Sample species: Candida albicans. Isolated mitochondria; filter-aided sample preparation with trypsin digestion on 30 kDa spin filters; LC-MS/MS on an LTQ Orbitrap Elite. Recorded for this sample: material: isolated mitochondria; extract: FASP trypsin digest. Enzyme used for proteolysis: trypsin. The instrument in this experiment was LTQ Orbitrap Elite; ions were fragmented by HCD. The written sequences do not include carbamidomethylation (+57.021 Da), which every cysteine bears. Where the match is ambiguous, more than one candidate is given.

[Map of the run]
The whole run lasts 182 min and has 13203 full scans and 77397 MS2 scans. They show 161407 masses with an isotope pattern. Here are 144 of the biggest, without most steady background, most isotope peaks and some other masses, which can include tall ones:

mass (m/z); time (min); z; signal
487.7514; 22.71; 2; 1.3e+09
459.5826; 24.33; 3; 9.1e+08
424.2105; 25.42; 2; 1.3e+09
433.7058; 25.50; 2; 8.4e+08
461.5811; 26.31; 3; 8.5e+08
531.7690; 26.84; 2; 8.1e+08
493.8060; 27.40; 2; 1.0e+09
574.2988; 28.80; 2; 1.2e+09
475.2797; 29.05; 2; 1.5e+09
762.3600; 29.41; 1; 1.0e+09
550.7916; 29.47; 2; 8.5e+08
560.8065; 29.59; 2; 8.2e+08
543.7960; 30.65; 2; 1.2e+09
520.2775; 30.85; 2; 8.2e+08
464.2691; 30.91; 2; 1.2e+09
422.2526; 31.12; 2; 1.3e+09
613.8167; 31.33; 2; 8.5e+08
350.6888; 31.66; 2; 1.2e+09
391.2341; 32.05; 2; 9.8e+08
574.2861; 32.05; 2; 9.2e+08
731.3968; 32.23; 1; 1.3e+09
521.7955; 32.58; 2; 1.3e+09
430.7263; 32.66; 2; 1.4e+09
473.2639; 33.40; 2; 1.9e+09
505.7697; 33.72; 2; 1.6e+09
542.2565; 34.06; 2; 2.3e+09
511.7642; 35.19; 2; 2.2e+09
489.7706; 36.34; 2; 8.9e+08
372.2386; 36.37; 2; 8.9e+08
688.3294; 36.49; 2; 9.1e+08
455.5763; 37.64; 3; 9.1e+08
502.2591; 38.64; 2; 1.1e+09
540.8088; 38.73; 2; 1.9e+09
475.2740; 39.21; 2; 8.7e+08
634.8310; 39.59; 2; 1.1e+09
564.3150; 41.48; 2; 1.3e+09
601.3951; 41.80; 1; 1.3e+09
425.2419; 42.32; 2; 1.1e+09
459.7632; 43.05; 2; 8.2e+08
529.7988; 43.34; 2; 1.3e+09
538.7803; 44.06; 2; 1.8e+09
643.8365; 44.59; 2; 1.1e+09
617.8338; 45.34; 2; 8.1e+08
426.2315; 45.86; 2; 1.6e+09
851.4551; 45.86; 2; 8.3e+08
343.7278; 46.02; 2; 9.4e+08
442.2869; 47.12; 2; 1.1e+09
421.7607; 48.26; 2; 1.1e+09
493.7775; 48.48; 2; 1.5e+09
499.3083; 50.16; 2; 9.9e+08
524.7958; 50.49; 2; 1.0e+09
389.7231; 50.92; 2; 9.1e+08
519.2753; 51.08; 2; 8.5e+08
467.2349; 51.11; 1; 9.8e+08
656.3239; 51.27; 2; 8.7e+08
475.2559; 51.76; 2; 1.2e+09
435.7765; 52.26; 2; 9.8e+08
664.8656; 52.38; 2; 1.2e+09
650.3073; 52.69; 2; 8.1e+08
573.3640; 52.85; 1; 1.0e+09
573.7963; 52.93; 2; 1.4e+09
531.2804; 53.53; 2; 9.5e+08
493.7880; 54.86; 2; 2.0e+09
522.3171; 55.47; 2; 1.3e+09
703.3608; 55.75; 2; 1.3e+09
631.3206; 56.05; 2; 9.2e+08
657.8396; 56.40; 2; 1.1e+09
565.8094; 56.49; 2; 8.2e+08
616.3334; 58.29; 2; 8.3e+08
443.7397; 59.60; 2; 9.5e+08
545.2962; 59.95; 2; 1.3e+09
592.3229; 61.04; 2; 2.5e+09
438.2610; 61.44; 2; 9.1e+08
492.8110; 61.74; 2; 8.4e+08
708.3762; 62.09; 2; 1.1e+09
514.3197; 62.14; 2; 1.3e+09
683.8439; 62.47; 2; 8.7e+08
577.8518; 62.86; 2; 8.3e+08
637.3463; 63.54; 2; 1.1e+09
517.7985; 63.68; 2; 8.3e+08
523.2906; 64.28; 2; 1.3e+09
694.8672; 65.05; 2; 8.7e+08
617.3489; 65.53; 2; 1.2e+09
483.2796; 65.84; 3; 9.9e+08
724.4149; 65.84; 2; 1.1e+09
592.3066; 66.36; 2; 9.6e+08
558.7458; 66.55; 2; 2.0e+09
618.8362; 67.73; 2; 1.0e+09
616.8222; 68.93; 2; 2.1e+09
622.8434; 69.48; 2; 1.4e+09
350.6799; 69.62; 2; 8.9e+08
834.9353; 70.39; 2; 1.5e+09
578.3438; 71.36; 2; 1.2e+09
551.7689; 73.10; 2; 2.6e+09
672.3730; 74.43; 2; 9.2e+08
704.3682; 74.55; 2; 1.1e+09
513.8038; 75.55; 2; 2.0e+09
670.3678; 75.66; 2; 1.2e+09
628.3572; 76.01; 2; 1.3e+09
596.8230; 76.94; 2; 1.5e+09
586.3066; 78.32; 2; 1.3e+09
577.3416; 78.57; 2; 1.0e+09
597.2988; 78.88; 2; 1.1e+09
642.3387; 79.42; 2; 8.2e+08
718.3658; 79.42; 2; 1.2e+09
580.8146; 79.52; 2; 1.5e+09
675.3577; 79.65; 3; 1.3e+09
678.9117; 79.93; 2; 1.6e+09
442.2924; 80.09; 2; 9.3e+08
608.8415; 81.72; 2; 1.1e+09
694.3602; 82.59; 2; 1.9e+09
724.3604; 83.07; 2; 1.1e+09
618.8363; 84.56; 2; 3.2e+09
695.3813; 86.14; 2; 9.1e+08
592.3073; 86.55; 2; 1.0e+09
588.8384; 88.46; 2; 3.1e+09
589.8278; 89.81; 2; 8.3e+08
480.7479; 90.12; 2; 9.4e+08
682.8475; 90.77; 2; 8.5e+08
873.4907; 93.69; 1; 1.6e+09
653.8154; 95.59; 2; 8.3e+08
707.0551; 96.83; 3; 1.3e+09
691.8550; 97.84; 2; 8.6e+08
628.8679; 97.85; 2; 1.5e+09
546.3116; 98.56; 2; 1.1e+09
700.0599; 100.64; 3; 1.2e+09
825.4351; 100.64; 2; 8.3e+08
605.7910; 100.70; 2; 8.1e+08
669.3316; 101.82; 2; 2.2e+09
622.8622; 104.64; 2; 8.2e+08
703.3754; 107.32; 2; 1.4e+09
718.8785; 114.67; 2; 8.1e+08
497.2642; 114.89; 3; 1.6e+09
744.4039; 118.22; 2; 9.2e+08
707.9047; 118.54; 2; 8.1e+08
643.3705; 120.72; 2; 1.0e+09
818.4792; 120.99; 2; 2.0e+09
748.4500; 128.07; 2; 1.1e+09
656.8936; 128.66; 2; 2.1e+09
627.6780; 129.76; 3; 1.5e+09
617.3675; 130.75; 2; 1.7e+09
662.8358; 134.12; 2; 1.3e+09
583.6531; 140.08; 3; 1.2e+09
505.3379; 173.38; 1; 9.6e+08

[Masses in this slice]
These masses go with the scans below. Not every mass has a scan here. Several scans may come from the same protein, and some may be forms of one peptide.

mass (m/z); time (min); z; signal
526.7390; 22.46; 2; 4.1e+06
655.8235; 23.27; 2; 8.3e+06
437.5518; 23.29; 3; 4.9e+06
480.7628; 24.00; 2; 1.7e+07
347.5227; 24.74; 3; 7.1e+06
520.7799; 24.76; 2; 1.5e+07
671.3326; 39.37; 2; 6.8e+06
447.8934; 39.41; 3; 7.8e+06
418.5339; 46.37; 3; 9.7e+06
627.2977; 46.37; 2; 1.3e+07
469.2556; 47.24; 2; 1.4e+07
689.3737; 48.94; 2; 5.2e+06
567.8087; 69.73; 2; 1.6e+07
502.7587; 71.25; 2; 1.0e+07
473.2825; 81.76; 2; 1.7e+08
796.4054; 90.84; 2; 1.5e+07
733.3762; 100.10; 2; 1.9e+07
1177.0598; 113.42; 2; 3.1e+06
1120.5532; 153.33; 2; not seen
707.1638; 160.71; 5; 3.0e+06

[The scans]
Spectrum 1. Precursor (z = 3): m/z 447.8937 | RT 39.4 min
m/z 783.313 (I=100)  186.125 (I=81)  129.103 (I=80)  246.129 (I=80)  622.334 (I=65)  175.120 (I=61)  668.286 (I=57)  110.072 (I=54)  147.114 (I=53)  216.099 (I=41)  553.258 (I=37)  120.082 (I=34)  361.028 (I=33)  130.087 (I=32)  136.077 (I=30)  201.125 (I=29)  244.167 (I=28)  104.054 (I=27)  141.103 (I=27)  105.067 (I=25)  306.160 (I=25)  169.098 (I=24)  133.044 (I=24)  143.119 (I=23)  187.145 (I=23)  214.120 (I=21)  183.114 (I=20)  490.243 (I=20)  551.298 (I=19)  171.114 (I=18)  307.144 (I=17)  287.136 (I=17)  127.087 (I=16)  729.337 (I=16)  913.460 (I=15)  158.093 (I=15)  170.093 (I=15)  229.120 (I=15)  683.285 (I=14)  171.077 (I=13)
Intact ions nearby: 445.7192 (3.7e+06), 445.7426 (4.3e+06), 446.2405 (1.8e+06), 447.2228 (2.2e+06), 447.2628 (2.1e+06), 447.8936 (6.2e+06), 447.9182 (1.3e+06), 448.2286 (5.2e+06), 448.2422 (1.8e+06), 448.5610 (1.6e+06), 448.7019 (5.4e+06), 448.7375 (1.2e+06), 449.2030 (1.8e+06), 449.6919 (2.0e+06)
Call: NVSQAIEGHVCK
Confidence: probable, 90%
Peak assignments:
147.114	y1 +K
307.144	y2 +C
729.337	y6
913.460	y8 +AI
214.120	b2 +NV
129.103	y1-H2O
130.087	y1-NH3
186.125	a2
287.136	internal-SQA
110.072	immonium H
133.044	immonium C(cam)

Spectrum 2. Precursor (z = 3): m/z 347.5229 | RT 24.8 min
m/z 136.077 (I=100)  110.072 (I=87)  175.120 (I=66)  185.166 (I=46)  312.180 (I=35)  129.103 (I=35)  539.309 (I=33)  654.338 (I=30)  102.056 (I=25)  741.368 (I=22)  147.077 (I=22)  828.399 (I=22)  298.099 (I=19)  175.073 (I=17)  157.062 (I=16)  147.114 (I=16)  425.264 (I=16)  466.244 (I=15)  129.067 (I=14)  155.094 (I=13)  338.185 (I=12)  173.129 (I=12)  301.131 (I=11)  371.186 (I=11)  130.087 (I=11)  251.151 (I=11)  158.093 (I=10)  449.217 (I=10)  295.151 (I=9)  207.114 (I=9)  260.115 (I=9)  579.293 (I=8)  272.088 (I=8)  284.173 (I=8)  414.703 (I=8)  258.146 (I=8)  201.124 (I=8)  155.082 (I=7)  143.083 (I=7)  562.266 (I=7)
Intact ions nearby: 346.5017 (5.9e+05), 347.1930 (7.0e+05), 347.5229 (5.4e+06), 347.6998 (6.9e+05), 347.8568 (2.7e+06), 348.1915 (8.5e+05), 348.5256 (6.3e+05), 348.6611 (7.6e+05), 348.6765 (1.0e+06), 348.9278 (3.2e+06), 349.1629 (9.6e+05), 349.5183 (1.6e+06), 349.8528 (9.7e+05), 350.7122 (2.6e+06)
Call: VLSSDNIHR
Confidence: confident, 99%
Peak assignments:
175.120	y1 +R
312.180	y2 +H
425.264	y3 +I
539.309	y4 +N
654.338	y5 +D
741.368	y6 +S
371.186	y6^2
828.399	y7 +S
414.703	y7^2
158.093	y1-NH3
295.151	y2-NH3
185.166	a2
147.077	internal-SS-CO
157.062	internal-SS-H2O
173.129	internal-LS-CO
175.073	internal-SS
201.124	internal-LS
251.151	internal-IH
110.072	immonium H

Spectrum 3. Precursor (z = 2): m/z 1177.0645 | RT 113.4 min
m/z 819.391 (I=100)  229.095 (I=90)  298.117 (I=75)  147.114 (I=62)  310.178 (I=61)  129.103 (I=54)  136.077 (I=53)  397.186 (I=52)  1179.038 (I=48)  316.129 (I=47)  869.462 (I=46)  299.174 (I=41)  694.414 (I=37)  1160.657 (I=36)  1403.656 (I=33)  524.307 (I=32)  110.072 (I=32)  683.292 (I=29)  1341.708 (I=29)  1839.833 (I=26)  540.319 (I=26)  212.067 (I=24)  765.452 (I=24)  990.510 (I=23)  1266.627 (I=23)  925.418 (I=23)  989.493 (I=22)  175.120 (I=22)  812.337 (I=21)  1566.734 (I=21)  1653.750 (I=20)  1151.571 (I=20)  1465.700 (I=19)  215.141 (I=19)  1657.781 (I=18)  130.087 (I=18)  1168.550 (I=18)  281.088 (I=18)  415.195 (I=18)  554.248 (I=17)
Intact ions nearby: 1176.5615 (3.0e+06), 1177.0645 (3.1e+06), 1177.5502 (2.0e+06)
Call: NNSVVNSAYHDLLIEEEDYK at M+1
Confidence: probable, 85%
Alternatives: NNSVVN(deam)SAYHDLLIEEEDYK (unlikely, 10%)
Peak assignments under the best match:
147.114	y1 +K
310.178	y2 +Y
554.248	y4 +ED
683.292	y5 +E
812.337	y6 +E
925.418	y7 +I
1266.627	y10 +DLL
1403.656	y11 +H
1566.734	y12 +Y
819.391	y13^2 +A
229.095	b2 +NN
316.129	b3 +S
415.195	b4 +V
129.103	y1-H2O
130.087	y1-NH3
212.067	b2-NH3
298.117	b3-H2O
397.186	b4-H2O
110.072	immonium H
136.077	immonium Y

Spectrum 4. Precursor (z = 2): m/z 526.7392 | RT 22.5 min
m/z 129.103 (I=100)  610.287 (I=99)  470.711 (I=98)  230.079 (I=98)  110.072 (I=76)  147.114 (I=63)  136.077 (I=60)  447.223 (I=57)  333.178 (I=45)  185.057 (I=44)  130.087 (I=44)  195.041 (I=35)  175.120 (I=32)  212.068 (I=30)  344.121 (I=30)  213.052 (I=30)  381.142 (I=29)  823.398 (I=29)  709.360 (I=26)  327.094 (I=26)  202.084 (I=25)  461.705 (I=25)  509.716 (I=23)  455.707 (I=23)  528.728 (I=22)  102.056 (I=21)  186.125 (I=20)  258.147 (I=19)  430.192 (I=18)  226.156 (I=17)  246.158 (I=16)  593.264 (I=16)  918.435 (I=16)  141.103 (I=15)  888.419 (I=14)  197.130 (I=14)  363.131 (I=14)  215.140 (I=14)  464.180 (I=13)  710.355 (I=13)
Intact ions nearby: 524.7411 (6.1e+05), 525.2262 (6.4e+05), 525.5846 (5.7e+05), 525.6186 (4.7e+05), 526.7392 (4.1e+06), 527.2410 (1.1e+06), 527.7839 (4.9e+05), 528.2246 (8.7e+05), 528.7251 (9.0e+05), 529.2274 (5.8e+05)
Call: DNNVYNGEK
Confidence: confident, 99%
Peak assignments:
147.114	y1 +K
333.178	y3 +GE
447.223	y4 +N
610.287	y5 +Y
709.360	y6 +V
823.398	y7 +N
230.079	b2 +DN
344.121	b3 +N
129.103	y1-H2O
130.087	y1-NH3
258.147	y2-H2O
430.192	y4-NH3
593.264	y5-NH3
212.068	b2-H2O
213.052	b2-NH3
327.094	b3-NH3
202.084	a2
464.180	internal-YNGE
102.056	immonium E
136.077	immonium Y

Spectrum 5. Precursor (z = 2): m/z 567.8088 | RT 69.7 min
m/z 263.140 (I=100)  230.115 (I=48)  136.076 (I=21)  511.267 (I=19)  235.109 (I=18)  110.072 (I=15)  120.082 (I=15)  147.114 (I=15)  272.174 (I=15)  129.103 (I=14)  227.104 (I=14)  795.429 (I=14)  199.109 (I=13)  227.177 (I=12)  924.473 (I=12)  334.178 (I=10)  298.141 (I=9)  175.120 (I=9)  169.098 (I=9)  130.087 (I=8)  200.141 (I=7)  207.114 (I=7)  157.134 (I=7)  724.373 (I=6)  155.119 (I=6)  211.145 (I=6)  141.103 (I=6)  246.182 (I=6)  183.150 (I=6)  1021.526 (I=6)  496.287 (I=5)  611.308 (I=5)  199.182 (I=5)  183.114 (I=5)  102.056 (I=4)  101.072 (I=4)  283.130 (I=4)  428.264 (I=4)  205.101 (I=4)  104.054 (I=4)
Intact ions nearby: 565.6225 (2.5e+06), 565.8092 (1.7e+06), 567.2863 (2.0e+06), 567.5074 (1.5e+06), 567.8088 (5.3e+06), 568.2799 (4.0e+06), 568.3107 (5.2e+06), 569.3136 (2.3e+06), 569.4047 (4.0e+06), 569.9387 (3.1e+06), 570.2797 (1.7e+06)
Call: IPEAIDSYVK
Confidence: confident, 99%
Peak assignments:
147.114	y1 +K
246.182	y2 +V
611.308	y5 +DSY
795.429	y7 +AI
924.473	y8 +E
1021.526	y9 +P
511.267	y9^2
211.145	b2 +IP
129.103	y1-H2O
130.087	y1-NH3
183.150	a2
298.141	internal-PEA
102.056	immonium E
136.076	immonium Y

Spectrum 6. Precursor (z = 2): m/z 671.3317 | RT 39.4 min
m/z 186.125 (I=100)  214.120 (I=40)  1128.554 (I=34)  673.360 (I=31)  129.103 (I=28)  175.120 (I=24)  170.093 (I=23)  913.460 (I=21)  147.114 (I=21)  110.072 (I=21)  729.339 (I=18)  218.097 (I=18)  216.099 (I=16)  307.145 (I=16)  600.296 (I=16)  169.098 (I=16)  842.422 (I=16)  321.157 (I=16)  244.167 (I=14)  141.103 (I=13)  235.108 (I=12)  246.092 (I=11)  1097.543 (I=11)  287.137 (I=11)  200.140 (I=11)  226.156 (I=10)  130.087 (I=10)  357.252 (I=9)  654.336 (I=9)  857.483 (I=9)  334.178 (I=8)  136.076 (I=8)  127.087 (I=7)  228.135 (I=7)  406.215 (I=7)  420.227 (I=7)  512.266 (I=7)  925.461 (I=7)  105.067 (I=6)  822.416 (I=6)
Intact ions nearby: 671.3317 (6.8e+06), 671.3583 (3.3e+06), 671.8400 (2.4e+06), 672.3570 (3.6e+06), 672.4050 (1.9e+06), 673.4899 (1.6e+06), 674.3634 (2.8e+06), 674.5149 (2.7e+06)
Same neutral mass as scan 1, in a different charge state and at about the same time. Shared peaks include that scan's b2, y1, y2, y6 and y8.
Call: NVSQAIEGHVCK
Confidence: probable, 90%
Peak assignments:
147.114	y1 +K
307.145	y2 +C
406.215	y3 +V
600.296	y5 +GH
729.339	y6 +E
842.422	y7 +I
913.460	y8 +A
1128.554	y10 +SQ
214.120	b2 +NV
129.103	y1-H2O
130.087	y1-NH3
186.125	a2
216.099	internal-SQ
287.137	internal-SQA
110.072	immonium H

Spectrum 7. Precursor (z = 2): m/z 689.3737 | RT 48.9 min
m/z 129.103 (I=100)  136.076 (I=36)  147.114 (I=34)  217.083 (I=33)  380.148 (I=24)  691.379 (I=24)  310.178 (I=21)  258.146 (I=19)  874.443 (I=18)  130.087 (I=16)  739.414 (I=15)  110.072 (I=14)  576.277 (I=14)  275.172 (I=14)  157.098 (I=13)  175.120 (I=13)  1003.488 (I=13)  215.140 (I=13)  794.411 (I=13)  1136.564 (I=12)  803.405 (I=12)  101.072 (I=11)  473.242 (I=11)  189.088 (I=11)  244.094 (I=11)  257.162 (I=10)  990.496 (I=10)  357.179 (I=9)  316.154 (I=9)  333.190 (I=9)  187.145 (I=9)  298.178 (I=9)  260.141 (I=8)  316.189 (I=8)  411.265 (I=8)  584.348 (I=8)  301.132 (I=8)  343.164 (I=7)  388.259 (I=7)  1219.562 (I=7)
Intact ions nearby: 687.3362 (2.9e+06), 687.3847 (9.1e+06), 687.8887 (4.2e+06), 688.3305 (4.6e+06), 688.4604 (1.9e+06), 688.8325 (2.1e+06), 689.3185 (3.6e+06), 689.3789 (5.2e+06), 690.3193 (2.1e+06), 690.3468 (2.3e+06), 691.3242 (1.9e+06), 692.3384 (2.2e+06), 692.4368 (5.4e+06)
Call: KLNEVYQDLQK
Confidence: confident, 99%
Peak assignments:
147.114	y1 +K
275.172	y2 +Q
388.259	y3 +L
794.411	y6 +YQD
1136.564	y9 +NEV
584.348	b5
990.496	b8 +YQD
129.103	y1-H2O
130.087	y1-NH3
257.162	y2-H2O
258.146	y2-NH3
343.164	internal-NEV
357.179	internal-LNE
101.072	immonium Q
136.076	immonium Y
Another precursor seems to contribute: GVSEEANLNETGR, charge 2, m/z 688.33; its peaks: b2 157.098, y1 175.120, y3 333.190, y5 576.277, y7 803.405, y8 874.443, y9 1003.488, y11 1219.562

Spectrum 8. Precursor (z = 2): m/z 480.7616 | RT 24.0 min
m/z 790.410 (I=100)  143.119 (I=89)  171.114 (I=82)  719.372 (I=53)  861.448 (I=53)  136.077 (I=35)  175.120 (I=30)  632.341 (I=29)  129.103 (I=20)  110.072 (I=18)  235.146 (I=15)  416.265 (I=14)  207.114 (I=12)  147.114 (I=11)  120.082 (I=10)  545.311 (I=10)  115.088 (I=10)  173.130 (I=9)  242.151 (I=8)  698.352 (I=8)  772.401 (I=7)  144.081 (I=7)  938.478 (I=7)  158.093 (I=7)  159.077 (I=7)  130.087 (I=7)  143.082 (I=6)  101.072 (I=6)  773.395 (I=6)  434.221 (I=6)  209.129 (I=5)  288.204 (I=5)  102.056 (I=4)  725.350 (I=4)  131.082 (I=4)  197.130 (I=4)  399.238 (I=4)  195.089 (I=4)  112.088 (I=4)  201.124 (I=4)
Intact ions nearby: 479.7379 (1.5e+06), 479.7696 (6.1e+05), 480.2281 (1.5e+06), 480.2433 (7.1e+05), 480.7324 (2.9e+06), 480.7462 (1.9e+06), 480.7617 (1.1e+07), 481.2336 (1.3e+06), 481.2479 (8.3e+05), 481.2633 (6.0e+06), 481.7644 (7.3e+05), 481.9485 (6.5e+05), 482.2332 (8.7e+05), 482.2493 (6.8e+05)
Call: VAASSEQLR
Confidence: confident, 99%
Peak assignments:
175.120	y1 +R
288.204	y2 +L
416.265	y3 +Q
545.311	y4 +E
632.341	y5 +S
719.372	y6 +S
790.410	y7 +A
861.448	y8 +A
171.114	b2 +VA
242.151	b3 +A
158.093	y1-NH3
399.238	y3-NH3
772.401	y7-H2O
143.119	a2
115.088	internal-AA-CO
131.082	internal-AS-CO
143.082	internal-AA
159.077	internal-AS
101.072	immonium Q
102.056	immonium E
112.088	immonium R-NH3

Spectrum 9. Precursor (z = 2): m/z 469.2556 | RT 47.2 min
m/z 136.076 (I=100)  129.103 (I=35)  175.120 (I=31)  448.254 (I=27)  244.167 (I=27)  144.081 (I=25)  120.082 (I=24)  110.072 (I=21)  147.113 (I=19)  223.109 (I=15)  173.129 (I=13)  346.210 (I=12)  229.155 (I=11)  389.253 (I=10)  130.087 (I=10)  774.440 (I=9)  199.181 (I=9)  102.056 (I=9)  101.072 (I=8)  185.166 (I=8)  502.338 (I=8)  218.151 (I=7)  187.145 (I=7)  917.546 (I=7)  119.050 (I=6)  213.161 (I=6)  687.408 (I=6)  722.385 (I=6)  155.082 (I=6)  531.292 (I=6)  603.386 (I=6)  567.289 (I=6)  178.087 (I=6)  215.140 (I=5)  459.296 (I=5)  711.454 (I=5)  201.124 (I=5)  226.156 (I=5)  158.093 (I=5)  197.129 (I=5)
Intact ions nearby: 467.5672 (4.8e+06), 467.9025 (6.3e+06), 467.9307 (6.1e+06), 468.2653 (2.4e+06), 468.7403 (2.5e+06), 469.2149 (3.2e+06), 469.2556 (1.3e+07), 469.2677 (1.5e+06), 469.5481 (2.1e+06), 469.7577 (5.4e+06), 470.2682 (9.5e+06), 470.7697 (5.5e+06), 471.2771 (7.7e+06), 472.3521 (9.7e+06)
Call: YSDLIGAAK
Confidence: confident, 99%
Peak assignments:
147.113	y1 +K
218.151	y2 +A
346.210	y4 +GA
459.296	y5 +I
687.408	y7 +DL
774.440	y8 +S
129.103	y1-H2O
130.087	y1-NH3
201.124	y2-NH3
223.109	a2
136.076	immonium Y

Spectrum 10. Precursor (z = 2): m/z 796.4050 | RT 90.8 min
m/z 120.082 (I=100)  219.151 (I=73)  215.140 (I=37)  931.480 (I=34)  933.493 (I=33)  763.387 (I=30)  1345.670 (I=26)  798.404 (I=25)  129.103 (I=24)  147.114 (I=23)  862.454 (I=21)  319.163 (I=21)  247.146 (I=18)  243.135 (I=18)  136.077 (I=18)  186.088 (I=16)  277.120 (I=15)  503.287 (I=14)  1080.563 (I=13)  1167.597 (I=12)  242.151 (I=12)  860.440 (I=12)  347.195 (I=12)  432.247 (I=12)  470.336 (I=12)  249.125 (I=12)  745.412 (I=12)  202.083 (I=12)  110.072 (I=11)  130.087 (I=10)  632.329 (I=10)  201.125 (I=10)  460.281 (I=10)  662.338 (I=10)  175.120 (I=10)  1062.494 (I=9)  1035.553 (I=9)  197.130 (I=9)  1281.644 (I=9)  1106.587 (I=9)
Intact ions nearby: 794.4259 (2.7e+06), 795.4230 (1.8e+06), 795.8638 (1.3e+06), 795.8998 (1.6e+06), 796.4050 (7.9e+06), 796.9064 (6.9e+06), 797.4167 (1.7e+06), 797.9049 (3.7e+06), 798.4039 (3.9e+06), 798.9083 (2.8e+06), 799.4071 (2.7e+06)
Call: FVGGSNVADLEAIGDK
Confidence: confident, 99%
Peak assignments:
147.114	y1 +K
319.163	y3 +GD
432.247	y4 +I
503.287	y5 +A
632.329	y6 +E
745.412	y7 +L
860.440	y8 +D
931.480	y9 +A
1345.670	y14
247.146	b2 +FV
129.103	y1-H2O
130.087	y1-NH3
219.151	a2
202.083	internal-SN
215.140	internal-LE-CO
242.151	internal-AIG
243.135	internal-LE
120.082	immonium F

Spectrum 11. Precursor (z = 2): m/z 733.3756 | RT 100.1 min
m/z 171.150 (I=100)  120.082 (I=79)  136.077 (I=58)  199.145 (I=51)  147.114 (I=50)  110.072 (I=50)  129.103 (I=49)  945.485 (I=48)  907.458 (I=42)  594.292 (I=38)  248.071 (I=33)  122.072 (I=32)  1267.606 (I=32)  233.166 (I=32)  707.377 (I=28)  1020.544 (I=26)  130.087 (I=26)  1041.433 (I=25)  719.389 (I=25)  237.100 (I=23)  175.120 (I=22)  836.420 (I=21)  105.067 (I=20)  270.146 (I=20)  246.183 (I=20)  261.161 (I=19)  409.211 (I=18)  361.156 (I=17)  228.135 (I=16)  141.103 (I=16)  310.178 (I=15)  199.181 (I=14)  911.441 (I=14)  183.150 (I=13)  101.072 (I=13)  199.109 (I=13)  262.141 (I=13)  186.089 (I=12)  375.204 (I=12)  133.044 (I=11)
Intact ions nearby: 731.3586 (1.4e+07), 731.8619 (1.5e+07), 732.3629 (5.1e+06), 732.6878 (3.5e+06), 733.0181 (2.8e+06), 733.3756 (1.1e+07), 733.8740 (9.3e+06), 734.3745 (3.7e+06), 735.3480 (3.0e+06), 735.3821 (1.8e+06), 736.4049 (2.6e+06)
Call: VVSCLAELGQFDK
Confidence: confident, 99%
Peak assignments:
147.114	y1 +K
262.141	y2 +D
409.211	y3 +F
594.292	y5 +GQ
707.377	y6 +L
836.420	y7 +E
907.458	y8 +A
1020.544	y9 +L
1267.606	y11 +SC
199.145	b2 +VV
129.103	y1-H2O
130.087	y1-NH3
171.150	a2
186.089	internal-GQ
248.071	internal-SC
361.156	internal-SCL
101.072	immonium Q
120.082	immonium F
133.044	immonium C(cam)

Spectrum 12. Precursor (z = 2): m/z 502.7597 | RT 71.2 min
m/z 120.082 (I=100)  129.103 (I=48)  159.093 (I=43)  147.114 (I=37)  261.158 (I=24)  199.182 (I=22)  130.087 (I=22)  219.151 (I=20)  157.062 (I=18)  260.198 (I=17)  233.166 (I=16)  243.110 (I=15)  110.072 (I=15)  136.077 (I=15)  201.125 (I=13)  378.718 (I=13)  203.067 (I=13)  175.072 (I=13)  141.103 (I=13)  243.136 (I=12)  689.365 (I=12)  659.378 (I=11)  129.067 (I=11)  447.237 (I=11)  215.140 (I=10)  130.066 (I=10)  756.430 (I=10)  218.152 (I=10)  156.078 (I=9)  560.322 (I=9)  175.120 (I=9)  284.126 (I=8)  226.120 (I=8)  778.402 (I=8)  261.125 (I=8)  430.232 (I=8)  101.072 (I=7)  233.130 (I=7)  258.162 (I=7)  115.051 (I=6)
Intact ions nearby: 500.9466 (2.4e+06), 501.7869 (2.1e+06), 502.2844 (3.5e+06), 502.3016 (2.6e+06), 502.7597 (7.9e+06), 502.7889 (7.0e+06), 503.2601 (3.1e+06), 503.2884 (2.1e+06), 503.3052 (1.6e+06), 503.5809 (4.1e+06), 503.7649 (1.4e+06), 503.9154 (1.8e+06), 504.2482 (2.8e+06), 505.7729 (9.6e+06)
Call: SDIELWNK
Confidence: confident, 99%
Peak assignments:
147.114	y1 +K
261.158	y2 +N
447.237	y3 +W
560.322	y4 +L
689.365	y5 +E
203.067	b2 +SD
129.103	y1-H2O
130.087	y1-NH3
175.072	a2
159.093	immonium W

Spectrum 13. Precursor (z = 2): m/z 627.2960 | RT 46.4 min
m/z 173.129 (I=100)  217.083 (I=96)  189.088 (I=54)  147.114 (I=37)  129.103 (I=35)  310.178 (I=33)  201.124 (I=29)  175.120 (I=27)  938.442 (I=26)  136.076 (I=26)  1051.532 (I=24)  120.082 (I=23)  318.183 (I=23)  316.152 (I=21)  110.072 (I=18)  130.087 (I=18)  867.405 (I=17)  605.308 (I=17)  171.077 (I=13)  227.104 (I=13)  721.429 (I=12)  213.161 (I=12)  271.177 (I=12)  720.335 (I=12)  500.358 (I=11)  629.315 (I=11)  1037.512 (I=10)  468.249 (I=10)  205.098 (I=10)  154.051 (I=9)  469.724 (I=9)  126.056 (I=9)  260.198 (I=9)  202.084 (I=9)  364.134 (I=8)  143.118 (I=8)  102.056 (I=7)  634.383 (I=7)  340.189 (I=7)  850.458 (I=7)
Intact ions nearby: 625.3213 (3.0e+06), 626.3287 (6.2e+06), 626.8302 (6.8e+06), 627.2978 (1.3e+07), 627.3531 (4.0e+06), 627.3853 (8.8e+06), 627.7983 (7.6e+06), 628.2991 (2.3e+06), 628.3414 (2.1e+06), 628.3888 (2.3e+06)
Call: SEVAFDHSSFK
Confidence: confident, 99%
Peak assignments:
147.114	y1 +K
468.249	y4 +SSF
605.308	y5 +H
720.335	y6 +D
867.405	y7 +F
938.442	y8 +A
469.724	y8^2
1037.512	y9 +V
217.083	b2 +SE
316.152	b3 +V
129.103	y1-H2O
130.087	y1-NH3
189.088	a2
318.183	internal-VAF
102.056	immonium E
110.072	immonium H
120.082	immonium F

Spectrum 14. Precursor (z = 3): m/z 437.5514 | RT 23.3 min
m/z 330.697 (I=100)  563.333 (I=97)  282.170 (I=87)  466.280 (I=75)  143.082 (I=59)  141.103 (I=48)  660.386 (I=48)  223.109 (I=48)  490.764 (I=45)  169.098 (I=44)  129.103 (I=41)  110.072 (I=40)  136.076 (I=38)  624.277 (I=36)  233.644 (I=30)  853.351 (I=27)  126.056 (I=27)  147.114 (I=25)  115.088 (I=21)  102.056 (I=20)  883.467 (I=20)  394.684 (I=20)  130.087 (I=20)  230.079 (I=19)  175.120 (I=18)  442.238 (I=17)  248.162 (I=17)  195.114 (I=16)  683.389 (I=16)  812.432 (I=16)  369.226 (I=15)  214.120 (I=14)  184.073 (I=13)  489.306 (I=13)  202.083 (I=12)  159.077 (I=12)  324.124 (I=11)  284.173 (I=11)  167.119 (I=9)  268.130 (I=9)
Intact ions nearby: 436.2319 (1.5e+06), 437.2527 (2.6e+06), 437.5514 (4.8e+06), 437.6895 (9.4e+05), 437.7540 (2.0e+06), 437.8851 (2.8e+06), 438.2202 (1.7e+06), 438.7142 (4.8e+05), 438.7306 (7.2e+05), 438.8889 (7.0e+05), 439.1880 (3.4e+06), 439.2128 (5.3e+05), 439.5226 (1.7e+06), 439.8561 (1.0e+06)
Call: NDTPAEGHLQTK
Confidence: confident, 99%
Peak assignments:
147.114	y1 +K
248.162	y2 +T
489.306	y4 +LQ
683.389	y6 +GH
812.432	y7 +E
883.467	y8 +A
442.238	y8^2
490.764	y9^2 +P
230.079	b2 +ND
129.103	y1-H2O
130.087	y1-NH3
202.083	a2
102.056	immonium E
110.072	immonium H

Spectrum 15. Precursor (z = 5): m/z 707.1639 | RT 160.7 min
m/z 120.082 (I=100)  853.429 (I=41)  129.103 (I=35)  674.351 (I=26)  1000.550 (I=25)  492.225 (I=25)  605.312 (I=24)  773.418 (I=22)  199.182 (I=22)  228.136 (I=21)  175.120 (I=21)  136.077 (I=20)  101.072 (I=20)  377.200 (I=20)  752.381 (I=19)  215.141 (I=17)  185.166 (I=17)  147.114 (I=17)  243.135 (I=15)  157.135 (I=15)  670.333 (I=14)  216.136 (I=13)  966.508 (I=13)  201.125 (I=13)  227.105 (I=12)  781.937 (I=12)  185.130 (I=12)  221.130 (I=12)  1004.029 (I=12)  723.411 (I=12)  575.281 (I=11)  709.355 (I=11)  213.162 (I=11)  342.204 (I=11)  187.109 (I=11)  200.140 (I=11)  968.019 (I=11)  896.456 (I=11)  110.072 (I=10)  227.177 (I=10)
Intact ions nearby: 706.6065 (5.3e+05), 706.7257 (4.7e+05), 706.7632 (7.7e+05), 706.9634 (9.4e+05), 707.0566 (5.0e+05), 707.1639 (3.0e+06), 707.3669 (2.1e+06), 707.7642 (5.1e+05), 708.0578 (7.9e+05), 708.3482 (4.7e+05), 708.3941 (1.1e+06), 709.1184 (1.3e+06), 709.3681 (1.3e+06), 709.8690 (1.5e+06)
Call: SKNPENFAQVIEIAEHAGKEEELITFLDMAR at M+2
Confidence: probable, 85%
Peak assignments:
175.120	y1 +R
377.200	y3 +MA
492.225	y4 +D
605.312	y5 +L
752.381	y6 +F
853.429	y7 +T
966.508	y8 +I
216.136	b2 +SK
670.333	b12-H2O^2
342.204	internal-VIE
101.072	immonium Q
110.072	immonium H
120.082	immonium F

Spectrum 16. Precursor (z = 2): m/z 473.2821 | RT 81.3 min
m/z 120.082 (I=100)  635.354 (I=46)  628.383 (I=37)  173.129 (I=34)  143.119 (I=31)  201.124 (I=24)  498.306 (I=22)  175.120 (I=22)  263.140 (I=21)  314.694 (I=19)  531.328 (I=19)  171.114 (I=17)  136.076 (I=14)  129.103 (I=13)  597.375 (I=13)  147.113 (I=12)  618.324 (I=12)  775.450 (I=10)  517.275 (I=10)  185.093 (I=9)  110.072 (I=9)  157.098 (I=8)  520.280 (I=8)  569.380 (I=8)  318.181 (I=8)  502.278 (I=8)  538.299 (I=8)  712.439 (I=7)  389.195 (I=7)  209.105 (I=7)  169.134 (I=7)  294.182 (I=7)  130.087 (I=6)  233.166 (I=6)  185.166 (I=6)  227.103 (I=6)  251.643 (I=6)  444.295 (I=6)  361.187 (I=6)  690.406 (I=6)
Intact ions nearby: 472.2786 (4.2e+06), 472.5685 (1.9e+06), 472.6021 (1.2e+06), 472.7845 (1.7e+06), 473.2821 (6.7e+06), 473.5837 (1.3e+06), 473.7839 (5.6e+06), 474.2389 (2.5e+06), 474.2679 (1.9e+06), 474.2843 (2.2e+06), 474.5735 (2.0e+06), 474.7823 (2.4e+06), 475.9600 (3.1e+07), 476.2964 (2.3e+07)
Call: no reliable match

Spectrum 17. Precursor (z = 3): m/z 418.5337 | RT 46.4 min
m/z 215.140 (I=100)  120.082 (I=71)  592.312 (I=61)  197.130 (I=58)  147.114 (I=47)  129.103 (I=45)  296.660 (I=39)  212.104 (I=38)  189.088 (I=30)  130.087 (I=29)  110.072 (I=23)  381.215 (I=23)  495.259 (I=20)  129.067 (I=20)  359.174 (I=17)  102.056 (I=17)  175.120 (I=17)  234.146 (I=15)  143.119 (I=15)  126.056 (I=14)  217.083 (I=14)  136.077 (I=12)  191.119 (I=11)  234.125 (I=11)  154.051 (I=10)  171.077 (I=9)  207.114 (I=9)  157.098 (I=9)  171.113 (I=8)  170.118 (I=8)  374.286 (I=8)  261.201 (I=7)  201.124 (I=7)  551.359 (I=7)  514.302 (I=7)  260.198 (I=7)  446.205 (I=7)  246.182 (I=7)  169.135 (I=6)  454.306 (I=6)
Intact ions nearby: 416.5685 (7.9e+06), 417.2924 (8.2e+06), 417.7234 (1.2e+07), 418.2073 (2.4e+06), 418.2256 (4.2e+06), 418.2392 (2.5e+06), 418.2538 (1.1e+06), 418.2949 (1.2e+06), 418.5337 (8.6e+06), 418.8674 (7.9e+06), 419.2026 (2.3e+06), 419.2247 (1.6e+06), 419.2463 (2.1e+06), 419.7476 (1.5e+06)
Call: SEVAFDHSSFK
Confidence: probable, 90%
Peak assignments:
147.114	y1 +K
381.215	y3 +SF
217.083	b2 +SE
129.103	y1-H2O
130.087	y1-NH3
189.088	a2
102.056	immonium E
110.072	immonium H
120.082	immonium F

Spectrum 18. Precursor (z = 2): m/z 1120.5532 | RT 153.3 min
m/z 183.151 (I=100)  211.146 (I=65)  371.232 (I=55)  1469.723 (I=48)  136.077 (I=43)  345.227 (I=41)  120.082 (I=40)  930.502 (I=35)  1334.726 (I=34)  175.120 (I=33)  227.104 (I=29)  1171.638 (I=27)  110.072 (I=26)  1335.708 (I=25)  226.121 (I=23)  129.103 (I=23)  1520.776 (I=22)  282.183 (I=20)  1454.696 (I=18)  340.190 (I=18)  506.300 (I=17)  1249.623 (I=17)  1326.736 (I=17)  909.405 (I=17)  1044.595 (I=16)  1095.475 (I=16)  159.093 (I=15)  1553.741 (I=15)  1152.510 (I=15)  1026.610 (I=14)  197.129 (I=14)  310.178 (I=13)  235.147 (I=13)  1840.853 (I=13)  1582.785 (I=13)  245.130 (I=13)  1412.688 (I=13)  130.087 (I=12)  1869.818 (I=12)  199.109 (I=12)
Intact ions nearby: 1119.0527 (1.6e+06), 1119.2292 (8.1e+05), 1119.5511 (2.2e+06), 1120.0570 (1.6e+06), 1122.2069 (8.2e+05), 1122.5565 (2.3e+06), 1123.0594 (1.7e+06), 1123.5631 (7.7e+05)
Call: YDTPELWYQLGTAQLDGLR at M+1
Confidence: likely, 65%
Peak assignments:
175.120	y1 +R
345.227	y3 +GL
930.502	y9
1171.638	y11 +QL
1334.726	y12 +Y
1520.776	y13 +W
340.190	internal-PEL
136.077	immonium Y
159.093	immonium W

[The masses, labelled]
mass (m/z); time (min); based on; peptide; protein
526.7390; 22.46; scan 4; DNNVYNGEK; CHC1
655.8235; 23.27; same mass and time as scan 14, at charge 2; NDTPAEGHLQTK; CHC1
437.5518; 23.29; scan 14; NDTPAEGHLQTK; CHC1
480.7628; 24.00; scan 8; VAASSEQLR; CHC1
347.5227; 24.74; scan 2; VLSSDNIHR; CHC1
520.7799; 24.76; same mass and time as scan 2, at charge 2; VLSSDNIHR; CHC1
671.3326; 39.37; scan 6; NVSQAIEGHVCK; CHC1
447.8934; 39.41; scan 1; NVSQAIEGHVCK; CHC1
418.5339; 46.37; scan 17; SEVAFDHSSFK; CHC1
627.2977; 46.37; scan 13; SEVAFDHSSFK; CHC1
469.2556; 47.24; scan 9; YSDLIGAAK; CHC1
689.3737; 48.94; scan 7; KLNEVYQDLQK; CHC1
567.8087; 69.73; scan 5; IPEAIDSYVK; CHC1
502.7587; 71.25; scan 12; SDIELWNK; CHC1
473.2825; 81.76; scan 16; no label; -
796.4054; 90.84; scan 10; FVGGSNVADLEAIGDK; CHC1
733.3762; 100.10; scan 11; VVSCLAELGQFDK; CHC1
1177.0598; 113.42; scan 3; NNSVVNSAYHDLLIEEEDYK at M+1; CHC1
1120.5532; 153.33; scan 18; YDTPELWYQLGTAQLDGLR at M+1 (uncertain); CHC1, if the peptide is right
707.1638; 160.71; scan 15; SKNPENFAQVIEIAEHAGKEEELITFLDMAR at M+2; CHC1

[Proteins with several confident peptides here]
- Scans 1, 2, 3, 4, 5, 6, 7, 8, 9, 10, 11, 12, 13, 14, 15 and 17: 14 peptides of Clathrin heavy chain (CHC1, A0A1D8PPS9). These scans cover residues 192-203, 386-394, 490-502, 574-585, 691-699, 752-760, 953-969, 1123-1163, 1191-1206, 1384-1394, 1461-1480 and 1613-1623 of its 1660 residues. Scan 18 may belong here too.